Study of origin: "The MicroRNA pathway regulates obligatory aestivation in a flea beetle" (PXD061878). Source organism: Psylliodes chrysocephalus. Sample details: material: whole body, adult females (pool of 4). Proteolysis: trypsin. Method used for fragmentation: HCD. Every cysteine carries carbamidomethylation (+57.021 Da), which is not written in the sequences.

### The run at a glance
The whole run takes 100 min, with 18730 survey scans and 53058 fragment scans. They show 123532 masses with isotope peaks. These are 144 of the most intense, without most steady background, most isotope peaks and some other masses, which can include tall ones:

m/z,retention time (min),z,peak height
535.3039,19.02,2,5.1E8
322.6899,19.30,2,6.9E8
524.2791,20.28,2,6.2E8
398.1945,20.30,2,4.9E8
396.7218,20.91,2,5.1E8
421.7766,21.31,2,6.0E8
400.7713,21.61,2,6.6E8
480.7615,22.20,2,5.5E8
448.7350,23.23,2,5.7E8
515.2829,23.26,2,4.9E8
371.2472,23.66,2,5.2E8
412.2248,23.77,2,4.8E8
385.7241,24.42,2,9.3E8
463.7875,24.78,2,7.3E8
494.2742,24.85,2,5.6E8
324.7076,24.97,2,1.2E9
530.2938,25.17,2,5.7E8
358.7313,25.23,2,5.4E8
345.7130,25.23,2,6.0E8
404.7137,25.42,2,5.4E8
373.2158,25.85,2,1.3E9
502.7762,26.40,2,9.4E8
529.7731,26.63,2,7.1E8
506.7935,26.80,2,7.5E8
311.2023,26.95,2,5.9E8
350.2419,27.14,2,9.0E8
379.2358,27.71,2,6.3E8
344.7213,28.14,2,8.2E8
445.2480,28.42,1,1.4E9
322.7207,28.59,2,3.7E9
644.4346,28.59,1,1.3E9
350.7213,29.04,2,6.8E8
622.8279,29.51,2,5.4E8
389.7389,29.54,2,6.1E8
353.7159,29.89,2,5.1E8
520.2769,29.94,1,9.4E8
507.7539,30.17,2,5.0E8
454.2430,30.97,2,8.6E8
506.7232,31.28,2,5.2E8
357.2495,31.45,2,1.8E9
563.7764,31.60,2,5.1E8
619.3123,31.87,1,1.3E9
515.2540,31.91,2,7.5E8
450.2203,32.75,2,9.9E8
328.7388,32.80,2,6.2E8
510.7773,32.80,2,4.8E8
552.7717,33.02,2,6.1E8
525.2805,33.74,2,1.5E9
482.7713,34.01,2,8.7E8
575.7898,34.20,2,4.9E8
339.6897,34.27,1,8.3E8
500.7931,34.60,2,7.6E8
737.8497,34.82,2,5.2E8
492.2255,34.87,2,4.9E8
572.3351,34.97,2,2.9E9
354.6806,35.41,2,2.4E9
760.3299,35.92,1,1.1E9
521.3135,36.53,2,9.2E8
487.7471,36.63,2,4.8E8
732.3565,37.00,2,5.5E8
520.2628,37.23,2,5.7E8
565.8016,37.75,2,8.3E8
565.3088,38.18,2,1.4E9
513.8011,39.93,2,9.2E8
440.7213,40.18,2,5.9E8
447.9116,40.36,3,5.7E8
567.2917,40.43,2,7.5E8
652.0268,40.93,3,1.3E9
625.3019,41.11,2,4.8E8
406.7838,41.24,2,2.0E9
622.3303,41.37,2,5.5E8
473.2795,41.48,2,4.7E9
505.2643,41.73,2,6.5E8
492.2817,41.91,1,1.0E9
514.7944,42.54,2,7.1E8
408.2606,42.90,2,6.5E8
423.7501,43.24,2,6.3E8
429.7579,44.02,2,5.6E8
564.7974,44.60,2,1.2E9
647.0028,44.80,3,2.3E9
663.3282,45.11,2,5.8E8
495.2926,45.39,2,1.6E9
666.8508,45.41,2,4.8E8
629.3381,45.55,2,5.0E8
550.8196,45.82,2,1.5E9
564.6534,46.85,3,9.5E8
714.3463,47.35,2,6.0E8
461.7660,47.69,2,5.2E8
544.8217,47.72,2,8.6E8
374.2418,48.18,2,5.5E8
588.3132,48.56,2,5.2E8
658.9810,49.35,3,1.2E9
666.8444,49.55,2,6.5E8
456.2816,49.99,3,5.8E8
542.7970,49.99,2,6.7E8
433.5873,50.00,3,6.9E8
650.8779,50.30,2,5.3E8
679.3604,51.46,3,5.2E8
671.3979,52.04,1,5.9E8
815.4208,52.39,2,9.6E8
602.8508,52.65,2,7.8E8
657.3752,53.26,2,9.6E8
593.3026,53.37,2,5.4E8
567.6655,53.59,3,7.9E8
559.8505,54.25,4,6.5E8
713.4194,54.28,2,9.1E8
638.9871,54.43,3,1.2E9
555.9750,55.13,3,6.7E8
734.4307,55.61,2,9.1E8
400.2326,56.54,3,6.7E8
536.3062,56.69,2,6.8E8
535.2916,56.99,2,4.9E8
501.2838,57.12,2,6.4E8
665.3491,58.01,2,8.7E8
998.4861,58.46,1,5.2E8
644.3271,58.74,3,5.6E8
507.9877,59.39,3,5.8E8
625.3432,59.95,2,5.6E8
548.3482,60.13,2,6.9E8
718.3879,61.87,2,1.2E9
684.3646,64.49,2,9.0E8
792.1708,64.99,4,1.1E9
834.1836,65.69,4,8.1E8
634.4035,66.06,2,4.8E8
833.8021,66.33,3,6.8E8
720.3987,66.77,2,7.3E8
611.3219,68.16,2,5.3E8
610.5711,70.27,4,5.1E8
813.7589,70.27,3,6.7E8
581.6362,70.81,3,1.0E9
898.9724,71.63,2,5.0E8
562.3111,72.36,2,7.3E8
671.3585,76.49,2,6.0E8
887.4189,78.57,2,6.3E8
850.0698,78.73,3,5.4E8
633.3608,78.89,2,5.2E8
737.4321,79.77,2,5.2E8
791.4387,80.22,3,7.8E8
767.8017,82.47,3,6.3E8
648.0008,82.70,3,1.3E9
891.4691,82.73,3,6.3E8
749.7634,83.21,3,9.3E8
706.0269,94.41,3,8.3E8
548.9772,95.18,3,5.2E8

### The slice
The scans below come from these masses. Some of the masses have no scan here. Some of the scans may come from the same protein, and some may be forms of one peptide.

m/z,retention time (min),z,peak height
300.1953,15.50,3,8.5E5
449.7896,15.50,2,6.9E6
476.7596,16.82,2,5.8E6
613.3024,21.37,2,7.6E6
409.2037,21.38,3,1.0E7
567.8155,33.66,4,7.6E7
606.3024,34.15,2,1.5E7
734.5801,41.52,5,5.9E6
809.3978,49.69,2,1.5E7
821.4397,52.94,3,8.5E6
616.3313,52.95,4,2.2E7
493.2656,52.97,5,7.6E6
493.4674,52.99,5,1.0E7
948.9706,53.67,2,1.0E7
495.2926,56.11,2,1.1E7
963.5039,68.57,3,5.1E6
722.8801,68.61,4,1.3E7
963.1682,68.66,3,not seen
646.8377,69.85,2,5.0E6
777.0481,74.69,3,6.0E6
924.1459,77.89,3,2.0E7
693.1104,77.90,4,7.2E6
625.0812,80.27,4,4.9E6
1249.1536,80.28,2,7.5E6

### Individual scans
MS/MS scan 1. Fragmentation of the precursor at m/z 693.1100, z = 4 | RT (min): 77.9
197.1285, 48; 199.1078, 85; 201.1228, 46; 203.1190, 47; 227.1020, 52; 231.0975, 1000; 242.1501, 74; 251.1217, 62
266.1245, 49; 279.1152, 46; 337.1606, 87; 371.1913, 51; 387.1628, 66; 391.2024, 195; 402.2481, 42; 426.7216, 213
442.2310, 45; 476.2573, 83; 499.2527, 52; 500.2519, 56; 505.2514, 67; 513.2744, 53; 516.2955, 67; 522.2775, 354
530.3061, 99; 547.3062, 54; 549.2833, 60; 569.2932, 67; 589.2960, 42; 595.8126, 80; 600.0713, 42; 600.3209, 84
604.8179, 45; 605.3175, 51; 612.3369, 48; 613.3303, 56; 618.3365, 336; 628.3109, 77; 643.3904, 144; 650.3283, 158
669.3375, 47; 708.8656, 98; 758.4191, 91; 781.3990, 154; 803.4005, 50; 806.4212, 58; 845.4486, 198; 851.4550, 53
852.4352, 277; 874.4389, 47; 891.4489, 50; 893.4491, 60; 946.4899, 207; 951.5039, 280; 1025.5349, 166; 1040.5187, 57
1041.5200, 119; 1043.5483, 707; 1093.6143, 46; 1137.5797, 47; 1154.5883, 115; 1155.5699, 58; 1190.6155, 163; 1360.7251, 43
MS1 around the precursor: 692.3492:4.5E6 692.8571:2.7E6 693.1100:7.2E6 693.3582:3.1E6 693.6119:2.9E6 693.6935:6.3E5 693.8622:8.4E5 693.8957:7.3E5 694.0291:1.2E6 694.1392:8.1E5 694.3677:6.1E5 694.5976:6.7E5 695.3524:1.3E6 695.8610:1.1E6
ID: GHAAPALYAVWAEAGLFPTSDLQNLR via the M+1 peak
Est. probability: 0.99
Could also be: none
What each peak is: 199.1078 int. PT; 242.1501 int. LQ; 266.1245 b3; 337.1606 b4; 371.1913 int. EAGL; 391.2024 b8 2+; 402.2481 y3; 426.7216 b9 2+; 476.2573 b10 2+; 505.2514 b6; 513.2744 y4-NH3; 522.2775 y9 2+; 530.3061 y4; 569.2932 b11 2+; 595.8126 y10 2+; 600.3209 b7-H2O; 604.8179 b12 2+; 605.3175 b12 2+ isotope; 618.3365 b7; 643.3904 y5; 669.3375 b13 2+; 758.4191 y6; 781.3990 b8; 845.4486 y7; 852.4352 b9; 946.4899 y8; 951.5039 b10; 1025.5349 y9-H2O; 1043.5483 y9; 1137.5797 b11; 1190.6155 y10; 1360.7251 y12

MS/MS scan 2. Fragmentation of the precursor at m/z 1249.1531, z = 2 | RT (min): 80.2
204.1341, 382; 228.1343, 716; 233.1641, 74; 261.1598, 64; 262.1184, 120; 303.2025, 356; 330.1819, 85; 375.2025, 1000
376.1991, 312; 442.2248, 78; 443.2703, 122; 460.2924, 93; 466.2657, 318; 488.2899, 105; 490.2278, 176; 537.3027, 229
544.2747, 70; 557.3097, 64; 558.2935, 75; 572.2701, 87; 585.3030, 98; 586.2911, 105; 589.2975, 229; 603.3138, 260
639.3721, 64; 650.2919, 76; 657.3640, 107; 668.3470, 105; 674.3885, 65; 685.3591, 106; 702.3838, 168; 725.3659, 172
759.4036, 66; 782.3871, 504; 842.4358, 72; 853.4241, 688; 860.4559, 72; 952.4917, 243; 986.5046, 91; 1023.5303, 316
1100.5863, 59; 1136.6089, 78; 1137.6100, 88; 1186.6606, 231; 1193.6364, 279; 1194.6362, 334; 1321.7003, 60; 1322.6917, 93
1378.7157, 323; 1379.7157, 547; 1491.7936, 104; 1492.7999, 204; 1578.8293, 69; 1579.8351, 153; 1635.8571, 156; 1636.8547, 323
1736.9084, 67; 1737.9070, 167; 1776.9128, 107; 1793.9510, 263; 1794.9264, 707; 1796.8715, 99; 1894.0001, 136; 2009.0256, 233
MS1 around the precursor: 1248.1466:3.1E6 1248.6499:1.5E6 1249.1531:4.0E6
ID: LNFIDVGTGSLGQGLAVAGGMAYVGK via the M+2 peak
Est. probability: 0.98
Could also be: none
What each peak is: 204.1341 y2; 228.1343 b2; 233.1641 int. FI-CO; 261.1598 int. FI; 262.1184 int. NF; 303.2025 y3; 375.2025 b3; 460.2924 a4; 466.2657 y4; 488.2899 b4; 490.2278 int. NFID; 537.3027 y5; 585.3030 b5-H2O; 586.2911 b5-NH3; 603.3138 b5; 668.3470 y6; 674.3885 a6; 685.3591 b6-NH3; 702.3838 b6; 725.3659 y7; 759.4036 b7; 782.3871 y8; 842.4358 b8-H2O; 853.4241 y9; 860.4559 b8; 952.4917 y10; 1023.5303 y11; 1136.6089 y12; 1137.6100 y12 isotope; 1193.6364 y13; 1194.6362 y13 isotope; 1321.7003 y14; 1378.7157 y15; 1379.7157 y15 isotope; 1491.7936 y16; 1492.7999 y16 isotope; 1578.8293 y17; 1579.8351 y17 isotope; 1635.8571 y18; 1636.8547 y18 isotope; 1736.9084 y19; 1737.9070 y19 isotope

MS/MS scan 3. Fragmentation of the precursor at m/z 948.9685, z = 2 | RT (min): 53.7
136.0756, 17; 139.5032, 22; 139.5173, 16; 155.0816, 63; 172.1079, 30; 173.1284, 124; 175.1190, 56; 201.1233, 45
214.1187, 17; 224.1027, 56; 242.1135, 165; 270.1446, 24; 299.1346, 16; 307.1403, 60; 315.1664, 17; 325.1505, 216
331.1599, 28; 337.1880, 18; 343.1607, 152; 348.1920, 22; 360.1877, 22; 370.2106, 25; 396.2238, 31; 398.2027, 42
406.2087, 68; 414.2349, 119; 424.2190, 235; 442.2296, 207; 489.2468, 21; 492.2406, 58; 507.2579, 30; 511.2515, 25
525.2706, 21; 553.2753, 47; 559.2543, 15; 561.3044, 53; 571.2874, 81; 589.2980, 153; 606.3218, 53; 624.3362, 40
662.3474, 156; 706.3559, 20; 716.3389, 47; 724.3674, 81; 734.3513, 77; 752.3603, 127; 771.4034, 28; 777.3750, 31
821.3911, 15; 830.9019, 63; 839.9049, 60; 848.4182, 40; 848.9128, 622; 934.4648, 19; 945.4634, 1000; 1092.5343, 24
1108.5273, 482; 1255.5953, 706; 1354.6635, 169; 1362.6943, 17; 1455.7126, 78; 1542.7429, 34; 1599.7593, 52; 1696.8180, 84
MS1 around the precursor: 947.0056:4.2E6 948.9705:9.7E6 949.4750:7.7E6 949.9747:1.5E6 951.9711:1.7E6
ID: SIPGSTVFYPADAVSTER
Est. probability: 0.99
Could also be: none
What each peak is: 136.0756 imm Y; 155.0816 int. PG; 173.1284 a2; 175.1190 y1; 201.1233 b2; 224.1027 int. PGS-H2O; 242.1135 int. PGS; 337.1880 b4-H2O; 343.1607 int. PGST; 348.1920 int. TVF; 414.2349 a5; 424.2190 b5-H2O; 442.2296 b5; 492.2406 y4; 507.2579 int. VFYP; 511.2515 int. TVFY; 525.2706 b6-H2O; 589.2980 int. PGSTVF; 624.3362 b7-H2O; 662.3474 y6; 771.4034 b8-H2O; 777.3750 y7; 839.9049 y16-H2O 2+; 848.4182 y8; 848.9128 y16 2+; 934.4648 b9-H2O; 945.4634 y9; 1108.5273 y10; 1255.5953 y11; 1354.6635 y12; 1455.7126 y13; 1542.7429 y14; 1599.7593 y15; 1696.8180 y16

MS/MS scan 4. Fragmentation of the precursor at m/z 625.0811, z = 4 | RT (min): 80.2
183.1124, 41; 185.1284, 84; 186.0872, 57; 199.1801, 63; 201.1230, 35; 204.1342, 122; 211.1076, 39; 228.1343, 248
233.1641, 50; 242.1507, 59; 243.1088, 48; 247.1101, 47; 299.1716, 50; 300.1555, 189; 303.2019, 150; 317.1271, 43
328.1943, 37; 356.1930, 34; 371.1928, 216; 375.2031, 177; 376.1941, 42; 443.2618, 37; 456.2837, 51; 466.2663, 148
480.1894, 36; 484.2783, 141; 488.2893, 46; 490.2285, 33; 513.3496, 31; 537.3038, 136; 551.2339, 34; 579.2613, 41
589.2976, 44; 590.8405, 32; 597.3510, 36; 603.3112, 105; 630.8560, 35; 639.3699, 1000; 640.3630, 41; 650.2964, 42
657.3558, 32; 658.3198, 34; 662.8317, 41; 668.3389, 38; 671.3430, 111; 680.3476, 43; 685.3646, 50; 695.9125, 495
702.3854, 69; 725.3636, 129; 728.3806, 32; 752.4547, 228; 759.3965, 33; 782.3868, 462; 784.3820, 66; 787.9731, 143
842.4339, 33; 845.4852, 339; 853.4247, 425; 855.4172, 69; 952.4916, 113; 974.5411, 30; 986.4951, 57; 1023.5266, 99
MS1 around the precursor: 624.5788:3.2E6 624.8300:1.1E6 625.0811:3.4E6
ID: LNFIDVGTGSLGQGLAVAGGMAYVGK via the M+2 peak
Est. probability: 0.99
Could also be: none
What each peak is: 186.0872 int. AGG; 204.1342 y2; 211.1076 b2-NH3; 228.1343 b2; 242.1507 int. GLA; 243.1088 int. GQG; 299.1716 int. LGQ; 303.2019 y3; 317.1271 int. AGGM; 356.1930 int. LGQG; 375.2031 b3; 466.2663 y4; 488.2893 b4; 490.2285 int. NFID; 537.3038 y5; 603.3112 b5; 668.3389 y6; 702.3854 b6; 725.3636 y7; 759.3965 b7; 782.3868 y8; 842.4339 b8-H2O; 853.4247 y9; 952.4916 y10; 986.4951 b10-H2O; 1023.5266 y11

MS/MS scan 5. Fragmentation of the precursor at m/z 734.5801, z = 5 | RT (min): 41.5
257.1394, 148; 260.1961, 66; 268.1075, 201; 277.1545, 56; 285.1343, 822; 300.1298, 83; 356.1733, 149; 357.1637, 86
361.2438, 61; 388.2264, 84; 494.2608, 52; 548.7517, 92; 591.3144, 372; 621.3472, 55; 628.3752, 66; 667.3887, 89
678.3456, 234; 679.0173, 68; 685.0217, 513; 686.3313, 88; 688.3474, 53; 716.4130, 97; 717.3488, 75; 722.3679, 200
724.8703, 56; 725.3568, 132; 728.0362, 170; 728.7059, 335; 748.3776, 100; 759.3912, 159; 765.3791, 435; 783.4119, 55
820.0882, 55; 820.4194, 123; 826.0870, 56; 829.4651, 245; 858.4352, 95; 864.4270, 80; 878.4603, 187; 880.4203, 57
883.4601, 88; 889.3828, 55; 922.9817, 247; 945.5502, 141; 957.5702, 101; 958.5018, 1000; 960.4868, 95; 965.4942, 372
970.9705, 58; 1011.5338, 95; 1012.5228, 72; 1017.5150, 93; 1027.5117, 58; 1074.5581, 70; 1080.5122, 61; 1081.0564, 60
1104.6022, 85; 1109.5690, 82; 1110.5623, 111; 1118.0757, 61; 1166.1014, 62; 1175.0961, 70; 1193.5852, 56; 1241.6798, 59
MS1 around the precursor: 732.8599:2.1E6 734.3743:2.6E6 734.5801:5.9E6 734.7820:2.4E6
ID: NQGPPQVHPQKPLKDDAPNVDISNISLSSPPSYK via the M+1 peak
Est. probability: 0.80
Could also be: NQGPPQVHPQKPLKDDAPNVDISN[+0.9840]ISLSSPPSYK (confidence 0.05)
What each peak is (top candidate): 300.1298 b3; 494.2608 y4; 591.3144 y5; 678.3456 y6; 759.3912 b21 3+; 765.3791 y7; 826.0870 b23 3+; 878.4603 y8; 965.4942 y9; 1081.0564 b20 2+

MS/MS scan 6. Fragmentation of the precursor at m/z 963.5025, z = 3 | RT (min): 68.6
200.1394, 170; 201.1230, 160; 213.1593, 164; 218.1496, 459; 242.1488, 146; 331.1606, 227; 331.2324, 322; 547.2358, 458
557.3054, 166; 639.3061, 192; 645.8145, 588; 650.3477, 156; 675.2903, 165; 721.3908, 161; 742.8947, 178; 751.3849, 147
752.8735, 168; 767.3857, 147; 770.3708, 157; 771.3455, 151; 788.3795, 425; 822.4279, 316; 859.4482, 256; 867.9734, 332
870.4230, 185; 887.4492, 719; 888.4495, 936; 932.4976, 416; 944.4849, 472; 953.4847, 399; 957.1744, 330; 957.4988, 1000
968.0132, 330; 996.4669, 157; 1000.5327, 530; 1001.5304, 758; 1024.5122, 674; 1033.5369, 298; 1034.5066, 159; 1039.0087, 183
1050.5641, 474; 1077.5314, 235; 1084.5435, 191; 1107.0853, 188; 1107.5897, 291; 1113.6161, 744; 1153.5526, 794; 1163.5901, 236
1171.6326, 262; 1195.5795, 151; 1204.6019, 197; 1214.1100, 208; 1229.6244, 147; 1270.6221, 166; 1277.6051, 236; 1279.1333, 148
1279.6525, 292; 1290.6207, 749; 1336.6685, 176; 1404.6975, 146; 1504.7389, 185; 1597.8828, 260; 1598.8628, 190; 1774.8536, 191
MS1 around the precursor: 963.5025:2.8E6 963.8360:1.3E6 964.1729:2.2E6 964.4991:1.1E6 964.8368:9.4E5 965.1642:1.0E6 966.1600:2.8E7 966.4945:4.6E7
ID: KSDTDQLVLIGGGVTLHEAMTASTMLAK via the M+1 peak
Est. probability: 0.99
Could also be: none
What each peak is: 200.1394 y2-H2O; 201.1230 y2-NH3; 213.1593 int. LV; 218.1496 y2; 242.1488 int. QL; 331.1606 b3; 331.2324 y3; 547.2358 b5; 557.3054 b10 2+; 645.8145 y12 2+; 650.3477 y6; 675.2903 b6; 721.3908 y7; 742.8947 b15 2+; 752.8735 y14 2+; 770.3708 b7-H2O; 771.3455 b7-NH3; 788.3795 b7; 822.4279 y8; 859.4482 y17 2+; 867.9734 b17 2+; 870.4230 b8-NH3; 887.4492 b8; 888.4495 b8 isotope; 932.4976 b18 2+; 944.4849 y19 2+; 953.4847 y9; 957.1744 parent-H2O 3+; 957.4988 parent-NH3 3+; 968.0132 b19 2+; 1000.5327 b9; 1001.5304 b9 isotope; 1024.5122 y10; 1033.5369 b20 2+; 1050.5641 y21 2+; 1107.0853 y22 2+; 1107.5897 y22 2+ isotope; 1113.6161 b10; 1153.5526 y11; 1204.6019 b24-H2O 2+; 1270.6221 b25-NH3 2+; 1279.1333 b25 2+; 1290.6207 y12; 1336.6685 y26 2+; 1504.7389 y14; 1597.8828 b16; 1774.8536 y18

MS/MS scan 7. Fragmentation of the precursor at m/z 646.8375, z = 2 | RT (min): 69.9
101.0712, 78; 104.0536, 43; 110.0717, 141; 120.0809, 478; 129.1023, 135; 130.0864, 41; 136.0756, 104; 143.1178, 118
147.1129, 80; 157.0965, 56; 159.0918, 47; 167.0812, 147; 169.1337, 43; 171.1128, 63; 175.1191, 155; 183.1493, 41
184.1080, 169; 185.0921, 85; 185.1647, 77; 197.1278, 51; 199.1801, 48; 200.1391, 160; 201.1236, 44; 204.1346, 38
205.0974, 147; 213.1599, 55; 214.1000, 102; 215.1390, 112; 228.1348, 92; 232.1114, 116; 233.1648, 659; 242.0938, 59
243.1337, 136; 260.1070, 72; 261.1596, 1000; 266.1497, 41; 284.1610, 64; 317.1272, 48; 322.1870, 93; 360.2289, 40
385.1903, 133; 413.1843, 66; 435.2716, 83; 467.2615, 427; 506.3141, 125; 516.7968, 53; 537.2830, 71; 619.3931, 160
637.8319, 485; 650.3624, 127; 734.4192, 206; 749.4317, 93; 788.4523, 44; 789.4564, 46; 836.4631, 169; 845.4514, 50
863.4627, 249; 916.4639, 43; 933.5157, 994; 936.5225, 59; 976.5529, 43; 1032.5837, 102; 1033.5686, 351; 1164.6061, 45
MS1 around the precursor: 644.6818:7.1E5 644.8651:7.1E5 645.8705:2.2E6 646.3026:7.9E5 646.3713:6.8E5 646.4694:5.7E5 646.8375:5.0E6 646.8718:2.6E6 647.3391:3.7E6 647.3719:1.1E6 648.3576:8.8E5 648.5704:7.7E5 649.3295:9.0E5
ID: QMGLEDLALFR
Est. probability: 0.99
Could also be: none
What each peak is: 101.0712 a1; 104.0536 imm M; 120.0809 imm F; 175.1191 y1; 232.1114 a2; 242.0938 b2-H2O; 260.1070 b2; 317.1272 b3; 322.1870 y2; 413.1843 b4-NH3; 435.2716 y3; 506.3141 y4; 619.3931 y5; 637.8319 parent-H2O 2+; 734.4192 y6; 845.4514 y7-H2O; 863.4627 y7; 976.5529 y8; 1033.5686 y9; 1164.6061 y10

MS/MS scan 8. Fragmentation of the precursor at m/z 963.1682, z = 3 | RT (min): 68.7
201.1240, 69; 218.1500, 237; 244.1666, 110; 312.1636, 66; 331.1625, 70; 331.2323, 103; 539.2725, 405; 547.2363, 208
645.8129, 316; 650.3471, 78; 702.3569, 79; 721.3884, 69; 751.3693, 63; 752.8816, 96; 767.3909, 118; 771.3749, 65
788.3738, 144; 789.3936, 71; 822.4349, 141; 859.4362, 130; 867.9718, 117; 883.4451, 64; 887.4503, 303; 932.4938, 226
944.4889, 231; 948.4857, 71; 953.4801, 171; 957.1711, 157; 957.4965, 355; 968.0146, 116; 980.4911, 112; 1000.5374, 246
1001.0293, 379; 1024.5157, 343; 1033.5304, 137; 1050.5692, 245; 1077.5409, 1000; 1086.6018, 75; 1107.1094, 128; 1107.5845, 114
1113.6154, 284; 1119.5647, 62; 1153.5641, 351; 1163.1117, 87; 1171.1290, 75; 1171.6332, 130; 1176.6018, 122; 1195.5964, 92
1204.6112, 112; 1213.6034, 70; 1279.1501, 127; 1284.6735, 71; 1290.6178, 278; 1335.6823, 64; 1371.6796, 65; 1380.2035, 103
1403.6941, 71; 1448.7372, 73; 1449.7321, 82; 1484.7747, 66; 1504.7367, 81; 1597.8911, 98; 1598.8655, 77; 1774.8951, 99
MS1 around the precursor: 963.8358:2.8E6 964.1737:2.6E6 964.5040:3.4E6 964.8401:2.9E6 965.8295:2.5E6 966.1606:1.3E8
ID: KSDTDQLVLIGGGVTLHEAMTASTMLAK
Est. probability: 0.99
Could also be: none
What each peak is: 201.1240 y2-NH3; 218.1500 y2; 331.1625 b3; 331.2323 y3; 547.2363 b5; 645.8129 y12 2+; 650.3471 y6; 702.3569 y13 2+; 721.3884 y7; 752.8816 y14 2+; 788.3738 b7; 822.4349 y8; 859.4362 y17 2+; 867.9718 b17 2+; 887.4503 b8; 932.4938 b18 2+; 944.4889 y19 2+; 953.4801 y9; 957.1711 parent-H2O 3+; 957.4965 parent-NH3 3+; 968.0146 b19 2+; 1000.5374 b9; 1001.0293 y20 2+; 1024.5157 y10; 1033.5304 b20 2+; 1050.5692 y21 2+; 1107.1094 y22 2+; 1113.6154 b10; 1119.5647 b22 2+; 1153.5641 y11; 1163.1117 b23 2+; 1171.1290 y23 2+; 1171.6332 y23 2+ isotope; 1204.6112 b24-H2O 2+; 1213.6034 b24 2+; 1279.1501 b25 2+; 1284.6735 b13; 1290.6178 y12; 1335.6823 b26 2+; 1371.6796 y27-NH3 2+; 1380.2035 y27 2+; 1403.6941 y13; 1484.7747 b15; 1504.7367 y14; 1597.8911 b16; 1774.8951 y18

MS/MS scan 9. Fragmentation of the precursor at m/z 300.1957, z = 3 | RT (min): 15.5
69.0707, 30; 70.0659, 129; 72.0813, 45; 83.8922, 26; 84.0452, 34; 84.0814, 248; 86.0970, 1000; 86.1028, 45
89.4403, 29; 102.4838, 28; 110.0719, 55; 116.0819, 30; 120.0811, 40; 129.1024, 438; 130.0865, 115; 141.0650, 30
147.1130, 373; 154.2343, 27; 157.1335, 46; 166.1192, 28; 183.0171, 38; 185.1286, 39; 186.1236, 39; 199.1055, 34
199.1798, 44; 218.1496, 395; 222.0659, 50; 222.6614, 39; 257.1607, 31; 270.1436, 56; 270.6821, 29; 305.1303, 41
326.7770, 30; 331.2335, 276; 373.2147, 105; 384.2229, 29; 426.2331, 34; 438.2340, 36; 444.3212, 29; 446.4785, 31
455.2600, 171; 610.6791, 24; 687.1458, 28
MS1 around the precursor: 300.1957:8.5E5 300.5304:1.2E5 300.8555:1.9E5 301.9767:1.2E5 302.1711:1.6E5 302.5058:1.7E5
ID: GKPTAIIAK
Est. probability: 0.99
Could also be: none
What each peak is: 70.0659 imm P; 84.0814 imm K-NH3; 86.0970 imm L/I; 129.1024 y1-H2O; 130.0865 y1-NH3; 147.1130 y1; 157.1335 int. AI-CO; 166.1192 y3 2+; 185.1286 int. AI; 186.1236 b2; 199.1055 int. PT; 218.1496 y2; 222.6614 y4 2+; 270.1436 int. PTA; 331.2335 y3; 384.2229 b4; 438.2340 b5-NH3; 444.3212 y4; 455.2600 b5

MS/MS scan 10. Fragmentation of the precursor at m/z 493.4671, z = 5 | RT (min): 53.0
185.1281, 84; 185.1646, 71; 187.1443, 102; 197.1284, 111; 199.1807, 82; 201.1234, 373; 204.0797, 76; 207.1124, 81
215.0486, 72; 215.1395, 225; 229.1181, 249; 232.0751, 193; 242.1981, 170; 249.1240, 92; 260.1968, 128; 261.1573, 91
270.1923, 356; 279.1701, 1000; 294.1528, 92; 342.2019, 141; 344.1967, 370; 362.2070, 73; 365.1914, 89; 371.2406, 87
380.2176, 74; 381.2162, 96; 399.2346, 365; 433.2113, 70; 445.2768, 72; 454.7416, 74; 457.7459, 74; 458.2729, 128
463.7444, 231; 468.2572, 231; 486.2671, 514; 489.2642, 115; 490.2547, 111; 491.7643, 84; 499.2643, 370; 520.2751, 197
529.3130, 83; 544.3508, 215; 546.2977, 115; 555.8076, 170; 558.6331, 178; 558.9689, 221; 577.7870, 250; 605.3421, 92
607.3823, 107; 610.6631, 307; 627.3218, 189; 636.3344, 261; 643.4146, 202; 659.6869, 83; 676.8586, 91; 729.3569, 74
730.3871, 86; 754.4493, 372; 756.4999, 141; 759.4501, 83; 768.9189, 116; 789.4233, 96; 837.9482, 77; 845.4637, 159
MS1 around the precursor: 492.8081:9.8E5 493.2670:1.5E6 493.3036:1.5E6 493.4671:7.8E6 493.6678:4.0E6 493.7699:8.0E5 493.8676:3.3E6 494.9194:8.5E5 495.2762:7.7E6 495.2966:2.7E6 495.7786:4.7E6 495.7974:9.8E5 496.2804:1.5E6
ID: RIESFGVHAIVVDGHDVEELIK via the M+1 peak
Est. probability: 0.99
Could also be: none
What each peak is: 185.1281 int. AI; 187.1443 y3 2+; 201.1234 int. VE-CO; 229.1181 int. VE; 242.1981 a2; 260.1968 y2; 270.1923 b2; 365.1914 int. GVHA; 371.2406 a3; 399.2346 b3; 454.7416 b8-H2O 2+; 458.2729 a4; 463.7444 b8 2+; 468.2572 b4-H2O; 486.2671 b4; 489.2642 y13 3+; 490.2547 b9-H2O 2+; 491.7643 y8 2+; 499.2643 b9 2+; 520.2751 y9 2+; 555.8076 b10 2+; 558.6331 y15 3+; 558.9689 y15 3+ isotope; 577.7870 y10 2+; 605.3421 b11 2+; 610.6631 y17 3+; 627.3218 y11 2+; 659.6869 y18 3+; 676.8586 y12 2+; 768.9189 y14 2+; 789.4233 b7; 845.4637 y7

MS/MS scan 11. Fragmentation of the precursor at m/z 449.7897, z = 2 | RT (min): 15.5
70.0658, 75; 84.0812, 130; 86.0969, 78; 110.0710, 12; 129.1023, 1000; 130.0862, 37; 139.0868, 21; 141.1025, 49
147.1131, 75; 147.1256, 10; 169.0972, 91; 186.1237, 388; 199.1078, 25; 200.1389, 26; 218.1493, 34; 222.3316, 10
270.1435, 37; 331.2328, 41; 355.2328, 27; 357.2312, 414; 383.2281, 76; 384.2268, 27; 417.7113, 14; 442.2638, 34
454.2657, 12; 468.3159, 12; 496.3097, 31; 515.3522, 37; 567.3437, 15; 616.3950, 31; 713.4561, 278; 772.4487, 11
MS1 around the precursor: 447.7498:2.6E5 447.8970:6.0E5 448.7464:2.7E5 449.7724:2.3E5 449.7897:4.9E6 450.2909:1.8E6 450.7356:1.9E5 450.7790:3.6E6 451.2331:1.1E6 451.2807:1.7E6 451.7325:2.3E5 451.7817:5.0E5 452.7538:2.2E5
The same neutral mass as scan 9, in a different charge state and at about the same time. Shared peaks include scan 9's b2, b4, y1, y2 and y3.
ID: GKPTAIIAK
Est. probability: 0.99
Could also be: none
What each peak is: 70.0658 imm P; 84.0812 imm K-NH3; 86.0969 imm L/I; 129.1023 y1-H2O; 130.0862 y1-NH3; 147.1131 y1; 169.0972 b2-NH3; 186.1237 b2; 199.1078 int. PT; 200.1389 y2-H2O; 218.1493 y2; 270.1435 int. PTA; 331.2328 y3; 357.2312 y7 2+; 383.2281 int. PTAI; 384.2268 b4; 496.3097 int. PTAII; 515.3522 y5; 616.3950 y6; 713.4561 y7

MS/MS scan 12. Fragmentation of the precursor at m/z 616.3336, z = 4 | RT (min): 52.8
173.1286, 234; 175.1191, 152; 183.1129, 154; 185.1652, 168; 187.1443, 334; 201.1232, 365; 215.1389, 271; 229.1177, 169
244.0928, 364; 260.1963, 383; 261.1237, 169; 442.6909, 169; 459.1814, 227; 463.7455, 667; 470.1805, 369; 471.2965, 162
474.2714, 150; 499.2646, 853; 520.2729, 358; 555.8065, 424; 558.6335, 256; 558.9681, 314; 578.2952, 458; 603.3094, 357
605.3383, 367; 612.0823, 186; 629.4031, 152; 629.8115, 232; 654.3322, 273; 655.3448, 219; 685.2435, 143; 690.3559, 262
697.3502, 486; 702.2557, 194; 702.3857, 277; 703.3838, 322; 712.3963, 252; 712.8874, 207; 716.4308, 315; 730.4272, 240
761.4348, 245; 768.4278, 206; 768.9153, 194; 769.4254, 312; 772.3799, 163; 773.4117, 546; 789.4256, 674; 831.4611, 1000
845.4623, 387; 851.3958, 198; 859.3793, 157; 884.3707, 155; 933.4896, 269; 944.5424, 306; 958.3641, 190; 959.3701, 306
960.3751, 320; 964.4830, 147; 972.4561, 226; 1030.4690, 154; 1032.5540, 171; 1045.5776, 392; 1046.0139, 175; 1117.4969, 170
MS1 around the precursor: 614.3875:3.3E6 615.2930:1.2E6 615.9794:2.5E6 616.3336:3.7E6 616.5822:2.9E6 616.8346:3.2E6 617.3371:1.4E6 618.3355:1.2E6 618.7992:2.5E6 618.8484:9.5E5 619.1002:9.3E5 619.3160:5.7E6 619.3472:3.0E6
ID: RIESFGVHAIVVDGHDVEELIK
Est. probability: 0.99
Could also be: none
What each peak is: 187.1443 y3 2+; 201.1232 int. VE-CO; 229.1177 int. VE; 260.1963 y2; 463.7455 b8 2+; 499.2646 b9 2+; 520.2729 y9 2+; 555.8065 b10 2+; 558.6335 y15 3+; 558.9681 y15 3+ isotope; 578.2952 b16 3+; 605.3383 b11 2+; 612.0823 parent-NH3 4+; 654.3322 b18 3+; 690.3559 b6; 697.3502 b19 3+; 703.3838 b13-H2O 2+; 712.3963 b13 2+; 730.4272 y6; 761.4348 a7; 768.9153 y14 2+; 789.4256 b7; 845.4623 y7; 1032.5540 y19 2+

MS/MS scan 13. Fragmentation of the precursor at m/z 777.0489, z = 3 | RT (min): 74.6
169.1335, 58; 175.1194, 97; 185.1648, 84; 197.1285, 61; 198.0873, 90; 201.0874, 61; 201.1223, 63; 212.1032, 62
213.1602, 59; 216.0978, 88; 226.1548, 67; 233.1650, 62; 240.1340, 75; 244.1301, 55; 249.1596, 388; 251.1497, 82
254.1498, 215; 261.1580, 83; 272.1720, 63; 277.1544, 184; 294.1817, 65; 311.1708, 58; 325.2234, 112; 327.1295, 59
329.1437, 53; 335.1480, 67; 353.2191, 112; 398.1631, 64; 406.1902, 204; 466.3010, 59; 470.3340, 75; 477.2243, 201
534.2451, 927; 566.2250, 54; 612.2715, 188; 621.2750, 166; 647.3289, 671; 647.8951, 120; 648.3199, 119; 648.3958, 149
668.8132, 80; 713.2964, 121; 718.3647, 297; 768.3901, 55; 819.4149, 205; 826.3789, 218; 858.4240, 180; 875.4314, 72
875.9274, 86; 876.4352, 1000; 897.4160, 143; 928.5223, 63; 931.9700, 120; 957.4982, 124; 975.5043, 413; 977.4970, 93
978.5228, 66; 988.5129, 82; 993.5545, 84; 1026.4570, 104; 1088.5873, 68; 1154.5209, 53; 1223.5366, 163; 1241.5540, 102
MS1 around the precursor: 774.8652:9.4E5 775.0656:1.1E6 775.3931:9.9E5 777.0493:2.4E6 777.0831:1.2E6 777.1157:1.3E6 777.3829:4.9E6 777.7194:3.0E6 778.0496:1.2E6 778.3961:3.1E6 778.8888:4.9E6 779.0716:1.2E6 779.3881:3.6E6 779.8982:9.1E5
ID: YIECFIAEQSLVGTAIGAACR
Est. probability: 0.99
Could also be: none
What each peak is: 175.1194 y1; 185.1648 int. LV-CO; 198.0873 int. QS-H2O; 201.0874 int. AE; 201.1223 int. SL; 213.1602 int. LV; 216.0978 int. QS; 233.1650 int. FI-CO; 249.1596 a2; 261.1580 int. FI; 277.1544 b2; 329.1437 int. AEQ; 335.1480 y2; 477.2243 y4; 534.2451 y5; 566.2250 b4; 647.3289 y6; 713.2964 b5; 718.3647 y7; 819.4149 y8; 826.3789 b6; 858.4240 y9-H2O; 876.4352 y9; 897.4160 b7; 957.4982 y10-H2O; 975.5043 y10; 1026.4570 b8; 1088.5873 y11; 1154.5209 b9; 1223.5366 b10-H2O; 1241.5540 b10

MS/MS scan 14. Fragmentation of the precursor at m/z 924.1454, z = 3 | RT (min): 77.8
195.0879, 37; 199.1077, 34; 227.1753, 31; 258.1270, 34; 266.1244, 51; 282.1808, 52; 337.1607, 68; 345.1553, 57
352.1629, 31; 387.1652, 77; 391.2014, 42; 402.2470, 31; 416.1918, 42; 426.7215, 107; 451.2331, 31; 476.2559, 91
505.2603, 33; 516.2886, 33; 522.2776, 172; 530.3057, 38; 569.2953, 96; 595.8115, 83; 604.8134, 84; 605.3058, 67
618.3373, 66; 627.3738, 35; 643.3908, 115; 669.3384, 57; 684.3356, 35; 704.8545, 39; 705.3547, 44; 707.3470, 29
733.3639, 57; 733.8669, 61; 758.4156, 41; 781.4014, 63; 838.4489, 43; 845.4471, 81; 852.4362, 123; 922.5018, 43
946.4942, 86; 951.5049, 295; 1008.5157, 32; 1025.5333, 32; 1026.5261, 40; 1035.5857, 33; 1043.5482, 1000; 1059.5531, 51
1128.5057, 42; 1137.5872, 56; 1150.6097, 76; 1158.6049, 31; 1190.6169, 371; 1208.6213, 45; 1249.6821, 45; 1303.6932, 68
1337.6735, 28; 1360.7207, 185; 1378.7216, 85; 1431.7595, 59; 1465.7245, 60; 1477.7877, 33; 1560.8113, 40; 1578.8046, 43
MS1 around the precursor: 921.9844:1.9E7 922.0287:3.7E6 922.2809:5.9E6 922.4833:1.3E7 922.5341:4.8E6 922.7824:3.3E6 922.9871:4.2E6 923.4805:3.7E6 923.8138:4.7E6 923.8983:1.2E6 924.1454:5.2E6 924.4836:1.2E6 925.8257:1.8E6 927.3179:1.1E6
ID: GHAAPALYAVWAEAGLFPTSDLQNLR via the M+2 peak
Est. probability: 0.99
Could also be: none
What each peak is: 195.0879 b2; 199.1077 int. PT; 266.1244 b3; 282.1808 int. PAL; 337.1607 b4; 387.1652 int. WAE; 391.2014 b8 2+; 402.2470 y3; 426.7215 b9 2+; 476.2559 b10 2+; 522.2776 y9 2+; 530.3057 y4; 569.2953 b11 2+; 595.8115 y10 2+; 604.8134 b12 2+; 618.3373 b7; 643.3908 y5; 669.3384 b13 2+; 704.8545 b14 2+; 705.3547 b14 2+ isotope; 733.3639 b15 2+; 733.8669 b15 2+ isotope; 758.4156 y6; 781.4014 b8; 845.4471 y7; 852.4362 b9; 946.4942 y8; 951.5049 b10; 1025.5333 y9-H2O; 1026.5261 y9-NH3; 1043.5482 y9; 1137.5872 b11; 1190.6169 y10; 1208.6213 b12; 1303.6932 y11; 1337.6735 b13; 1360.7207 y12; 1431.7595 y13; 1465.7245 b15; 1560.8113 y14; 1578.8046 b16

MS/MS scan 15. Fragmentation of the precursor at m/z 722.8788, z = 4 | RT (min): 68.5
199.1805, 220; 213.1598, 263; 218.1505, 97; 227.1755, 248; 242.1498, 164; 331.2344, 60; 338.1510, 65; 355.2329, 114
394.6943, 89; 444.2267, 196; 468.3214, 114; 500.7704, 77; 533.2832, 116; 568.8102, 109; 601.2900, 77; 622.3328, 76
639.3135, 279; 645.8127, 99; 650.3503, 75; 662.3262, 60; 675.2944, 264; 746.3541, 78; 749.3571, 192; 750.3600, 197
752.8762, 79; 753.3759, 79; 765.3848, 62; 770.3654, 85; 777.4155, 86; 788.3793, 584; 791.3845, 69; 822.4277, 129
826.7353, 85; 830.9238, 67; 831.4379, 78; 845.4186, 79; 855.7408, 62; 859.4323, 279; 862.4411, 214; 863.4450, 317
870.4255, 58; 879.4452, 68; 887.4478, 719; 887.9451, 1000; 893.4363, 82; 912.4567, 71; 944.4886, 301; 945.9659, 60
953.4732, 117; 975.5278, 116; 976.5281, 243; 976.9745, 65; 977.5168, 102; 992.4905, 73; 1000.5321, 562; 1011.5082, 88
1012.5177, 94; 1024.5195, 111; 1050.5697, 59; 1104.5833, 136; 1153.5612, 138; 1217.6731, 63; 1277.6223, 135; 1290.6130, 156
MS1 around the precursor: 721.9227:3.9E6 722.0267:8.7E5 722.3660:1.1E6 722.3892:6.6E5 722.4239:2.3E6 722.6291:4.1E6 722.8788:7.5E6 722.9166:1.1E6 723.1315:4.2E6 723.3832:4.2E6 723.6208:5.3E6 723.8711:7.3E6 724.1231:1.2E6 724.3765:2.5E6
ID: KSDTDQLVLIGGGVTLHEAMTASTMLAK via the M+1 peak
Est. probability: 0.99
Could also be: none
What each peak is: 199.1805 int. LI-CO; 213.1598 int. LV; 218.1505 y2; 227.1755 int. LI; 242.1498 int. QL; 331.2344 y3; 338.1510 b6 2+; 394.6943 b7 2+; 444.2267 b8 2+; 500.7704 b9 2+; 645.8127 y12 2+; 650.3503 y6; 675.2944 b6; 752.8762 y14 2+; 753.3759 y14 2+ isotope; 770.3654 b7-H2O; 788.3793 b7; 830.9238 y16 2+; 859.4323 y17 2+; 870.4255 b8-NH3; 887.4478 b8; 887.9451 y18 2+; 944.4886 y19 2+; 953.4732 y9; 1000.5321 b9; 1024.5195 y10; 1050.5697 y21 2+; 1153.5612 y11; 1290.6130 y12

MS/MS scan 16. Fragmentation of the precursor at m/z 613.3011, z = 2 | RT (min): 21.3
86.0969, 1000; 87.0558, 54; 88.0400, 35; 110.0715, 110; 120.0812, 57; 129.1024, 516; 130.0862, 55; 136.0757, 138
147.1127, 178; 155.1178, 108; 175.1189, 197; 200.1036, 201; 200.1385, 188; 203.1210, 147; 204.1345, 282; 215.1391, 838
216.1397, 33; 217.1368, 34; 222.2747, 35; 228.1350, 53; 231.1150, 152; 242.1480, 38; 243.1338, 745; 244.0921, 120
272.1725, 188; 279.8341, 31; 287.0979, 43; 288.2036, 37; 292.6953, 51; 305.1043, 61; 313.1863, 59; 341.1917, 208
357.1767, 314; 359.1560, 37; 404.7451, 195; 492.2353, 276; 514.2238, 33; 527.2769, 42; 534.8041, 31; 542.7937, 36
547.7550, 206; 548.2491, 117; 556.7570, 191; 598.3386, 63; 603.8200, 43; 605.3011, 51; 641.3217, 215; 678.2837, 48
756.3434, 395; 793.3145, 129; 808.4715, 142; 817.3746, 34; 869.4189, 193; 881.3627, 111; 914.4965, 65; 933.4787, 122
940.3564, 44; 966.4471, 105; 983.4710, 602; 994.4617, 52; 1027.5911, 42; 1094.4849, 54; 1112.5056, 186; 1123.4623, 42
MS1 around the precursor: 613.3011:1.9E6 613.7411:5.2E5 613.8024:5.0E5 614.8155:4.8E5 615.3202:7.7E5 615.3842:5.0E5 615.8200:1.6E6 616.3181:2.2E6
ID: IENLDNWHGK
Est. probability: 0.99
Could also be: none
What each peak is: 86.0969 imm L/I; 87.0558 imm N; 88.0400 imm D; 110.0715 imm H; 129.1024 y1-H2O; 130.0862 y1-NH3; 147.1127 y1; 200.1385 int. NL-CO; 204.1345 y2; 215.1391 a2; 228.1350 int. NL; 243.1338 b2; 244.0921 int. EN; 341.1917 y3; 357.1767 b3; 492.2353 y8 2+; 527.2769 y4; 547.7550 y9-H2O 2+; 548.2491 y9-NH3 2+; 556.7570 y9 2+; 641.3217 y5; 756.3434 y6; 869.4189 y7; 966.4471 y8-NH3; 983.4710 y8; 1094.4849 y9-H2O; 1112.5056 y9

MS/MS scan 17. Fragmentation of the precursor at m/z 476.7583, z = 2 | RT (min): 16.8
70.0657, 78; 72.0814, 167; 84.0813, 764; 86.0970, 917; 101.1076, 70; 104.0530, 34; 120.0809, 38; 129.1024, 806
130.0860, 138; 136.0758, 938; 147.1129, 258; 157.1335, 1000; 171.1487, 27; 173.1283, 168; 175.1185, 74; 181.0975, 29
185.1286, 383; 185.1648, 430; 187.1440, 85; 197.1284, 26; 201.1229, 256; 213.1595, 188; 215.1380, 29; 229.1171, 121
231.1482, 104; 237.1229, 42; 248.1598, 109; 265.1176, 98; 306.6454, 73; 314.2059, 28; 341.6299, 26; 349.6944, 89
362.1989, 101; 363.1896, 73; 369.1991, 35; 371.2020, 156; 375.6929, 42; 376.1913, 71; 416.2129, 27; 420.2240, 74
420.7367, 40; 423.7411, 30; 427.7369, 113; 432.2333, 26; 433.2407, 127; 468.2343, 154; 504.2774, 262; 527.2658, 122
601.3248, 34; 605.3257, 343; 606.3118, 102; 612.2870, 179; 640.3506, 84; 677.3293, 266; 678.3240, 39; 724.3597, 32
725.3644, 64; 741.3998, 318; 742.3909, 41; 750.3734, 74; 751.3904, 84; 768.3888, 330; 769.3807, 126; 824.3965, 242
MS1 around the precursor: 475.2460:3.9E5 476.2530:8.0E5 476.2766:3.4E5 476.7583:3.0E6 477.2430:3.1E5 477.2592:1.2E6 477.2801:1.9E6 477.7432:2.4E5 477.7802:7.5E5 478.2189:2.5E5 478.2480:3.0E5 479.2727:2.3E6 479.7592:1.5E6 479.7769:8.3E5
ID: ALYTAANTK
Est. probability: 0.99
Could also be: none
What each peak is: 84.0813 imm K-NH3; 86.0970 imm L/I; 101.1076 imm K; 129.1024 y1-H2O; 130.0860 y1-NH3; 136.0758 imm Y; 147.1129 y1; 157.1335 a2; 185.1286 b2; 237.1229 int. YT-CO; 248.1598 y2; 265.1176 int. YT; 375.6929 y7-H2O 2+; 416.2129 y4-NH3; 432.2333 y8-H2O 2+; 433.2407 y4; 504.2774 y5; 605.3257 y6; 750.3734 y7-H2O; 768.3888 y7

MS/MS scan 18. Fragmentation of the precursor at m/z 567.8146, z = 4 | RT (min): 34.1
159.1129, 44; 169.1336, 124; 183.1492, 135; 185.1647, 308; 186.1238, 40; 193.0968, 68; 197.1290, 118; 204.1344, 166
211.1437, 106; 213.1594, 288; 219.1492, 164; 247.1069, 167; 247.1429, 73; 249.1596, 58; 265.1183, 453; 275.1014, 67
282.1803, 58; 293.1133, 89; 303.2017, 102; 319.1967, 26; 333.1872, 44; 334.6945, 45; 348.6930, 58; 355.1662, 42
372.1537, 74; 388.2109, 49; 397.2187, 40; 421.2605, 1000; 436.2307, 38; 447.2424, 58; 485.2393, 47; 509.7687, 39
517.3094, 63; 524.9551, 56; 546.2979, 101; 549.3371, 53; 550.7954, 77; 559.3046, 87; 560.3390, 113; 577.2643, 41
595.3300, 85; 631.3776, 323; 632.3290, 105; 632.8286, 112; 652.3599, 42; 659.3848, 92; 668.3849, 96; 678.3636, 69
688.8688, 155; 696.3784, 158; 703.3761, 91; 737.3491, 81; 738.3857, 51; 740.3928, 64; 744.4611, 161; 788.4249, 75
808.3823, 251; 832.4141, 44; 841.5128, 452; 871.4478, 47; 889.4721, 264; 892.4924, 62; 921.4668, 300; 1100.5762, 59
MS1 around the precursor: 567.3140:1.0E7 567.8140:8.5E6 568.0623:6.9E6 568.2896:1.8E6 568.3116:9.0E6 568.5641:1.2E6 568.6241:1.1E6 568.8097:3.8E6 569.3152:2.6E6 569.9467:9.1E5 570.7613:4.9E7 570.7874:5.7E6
ID: LNRPNTPVIYSNNHVFVVGK
Est. probability: 0.90
Could also be: none
What each peak is: 186.1238 y2-H2O; 204.1344 y2; 303.2017 y3; 348.6930 b6 2+; 388.2109 b7-H2O 2+; 397.2187 b7 2+; 524.9551 y14 3+; 549.3371 y5; 550.7954 y10 2+; 595.3300 b5; 631.3776 y6-NH3; 632.3290 y11 2+; 632.8286 y11 2+ isotope; 668.3849 a6; 678.3636 b6-H2O; 688.8688 y12 2+; 696.3784 b6; 892.4924 b8; 1100.5762 y10

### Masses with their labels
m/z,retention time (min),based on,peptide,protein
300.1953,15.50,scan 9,GKPTAIIAK,transketolase (A0A9P0CRY4)
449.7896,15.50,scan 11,GKPTAIIAK,transketolase (A0A9P0CRY4)
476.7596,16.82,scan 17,ALYTAANTK,transketolase (A0A9P0CRY4)
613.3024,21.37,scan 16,IENLDNWHGK,transketolase (A0A9P0CRY4)
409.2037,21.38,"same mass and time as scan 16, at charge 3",IENLDNWHGK,transketolase (A0A9P0CRY4)
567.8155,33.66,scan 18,LNRPNTPVIYSNNHVFVVGK,transketolase (A0A9P0CRY4)
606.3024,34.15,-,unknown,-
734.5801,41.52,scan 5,NQGPPQVHPQKPLKDDAPNVDISNISLSSPPSYK via the M+1 peak (uncertain),transketolase (A0A9P0CRY4)
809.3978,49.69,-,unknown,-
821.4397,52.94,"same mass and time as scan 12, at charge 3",RIESFGVHAIVVDGHDVEELIK,transketolase (A0A9P0CRY4)
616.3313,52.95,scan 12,RIESFGVHAIVVDGHDVEELIK,transketolase (A0A9P0CRY4)
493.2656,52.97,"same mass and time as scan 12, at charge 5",RIESFGVHAIVVDGHDVEELIK,transketolase (A0A9P0CRY4)
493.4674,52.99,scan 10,RIESFGVHAIVVDGHDVEELIK via the M+1 peak,transketolase (A0A9P0CRY4)
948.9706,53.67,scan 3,SIPGSTVFYPADAVSTER,transketolase (A0A9P0CRY4)
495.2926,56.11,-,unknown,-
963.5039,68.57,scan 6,KSDTDQLVLIGGGVTLHEAMTASTMLAK via the M+1 peak,transketolase (A0A9P0CRY4)
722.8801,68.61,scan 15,KSDTDQLVLIGGGVTLHEAMTASTMLAK via the M+1 peak,transketolase (A0A9P0CRY4)
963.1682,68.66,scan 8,KSDTDQLVLIGGGVTLHEAMTASTMLAK,transketolase (A0A9P0CRY4)
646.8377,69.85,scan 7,QMGLEDLALFR,transketolase (A0A9P0CRY4)
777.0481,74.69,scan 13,YIECFIAEQSLVGTAIGAACR,transketolase (A0A9P0CRY4)
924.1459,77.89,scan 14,GHAAPALYAVWAEAGLFPTSDLQNLR via the M+2 peak,transketolase (A0A9P0CRY4)
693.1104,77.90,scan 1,GHAAPALYAVWAEAGLFPTSDLQNLR via the M+1 peak,transketolase (A0A9P0CRY4)
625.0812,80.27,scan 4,LNFIDVGTGSLGQGLAVAGGMAYVGK via the M+2 peak,transketolase (A0A9P0CRY4)
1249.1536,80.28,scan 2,LNFIDVGTGSLGQGLAVAGGMAYVGK via the M+2 peak,transketolase (A0A9P0CRY4)

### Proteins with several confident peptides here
- Scans 1, 2, 3, 4, 5, 6, 7, 8, 9, 10, 11, 12, 13, 14, 15, 16, 17 and 18: 12 peptides of transketolase (PSYICH_LOCUS4261, A0A9P0CRY4). These scans cover residues 76-101, 115-140, 205-244, 254-263, 282-315, 364-384, 433-461, 477-496 and 502-529 of its 561 residues.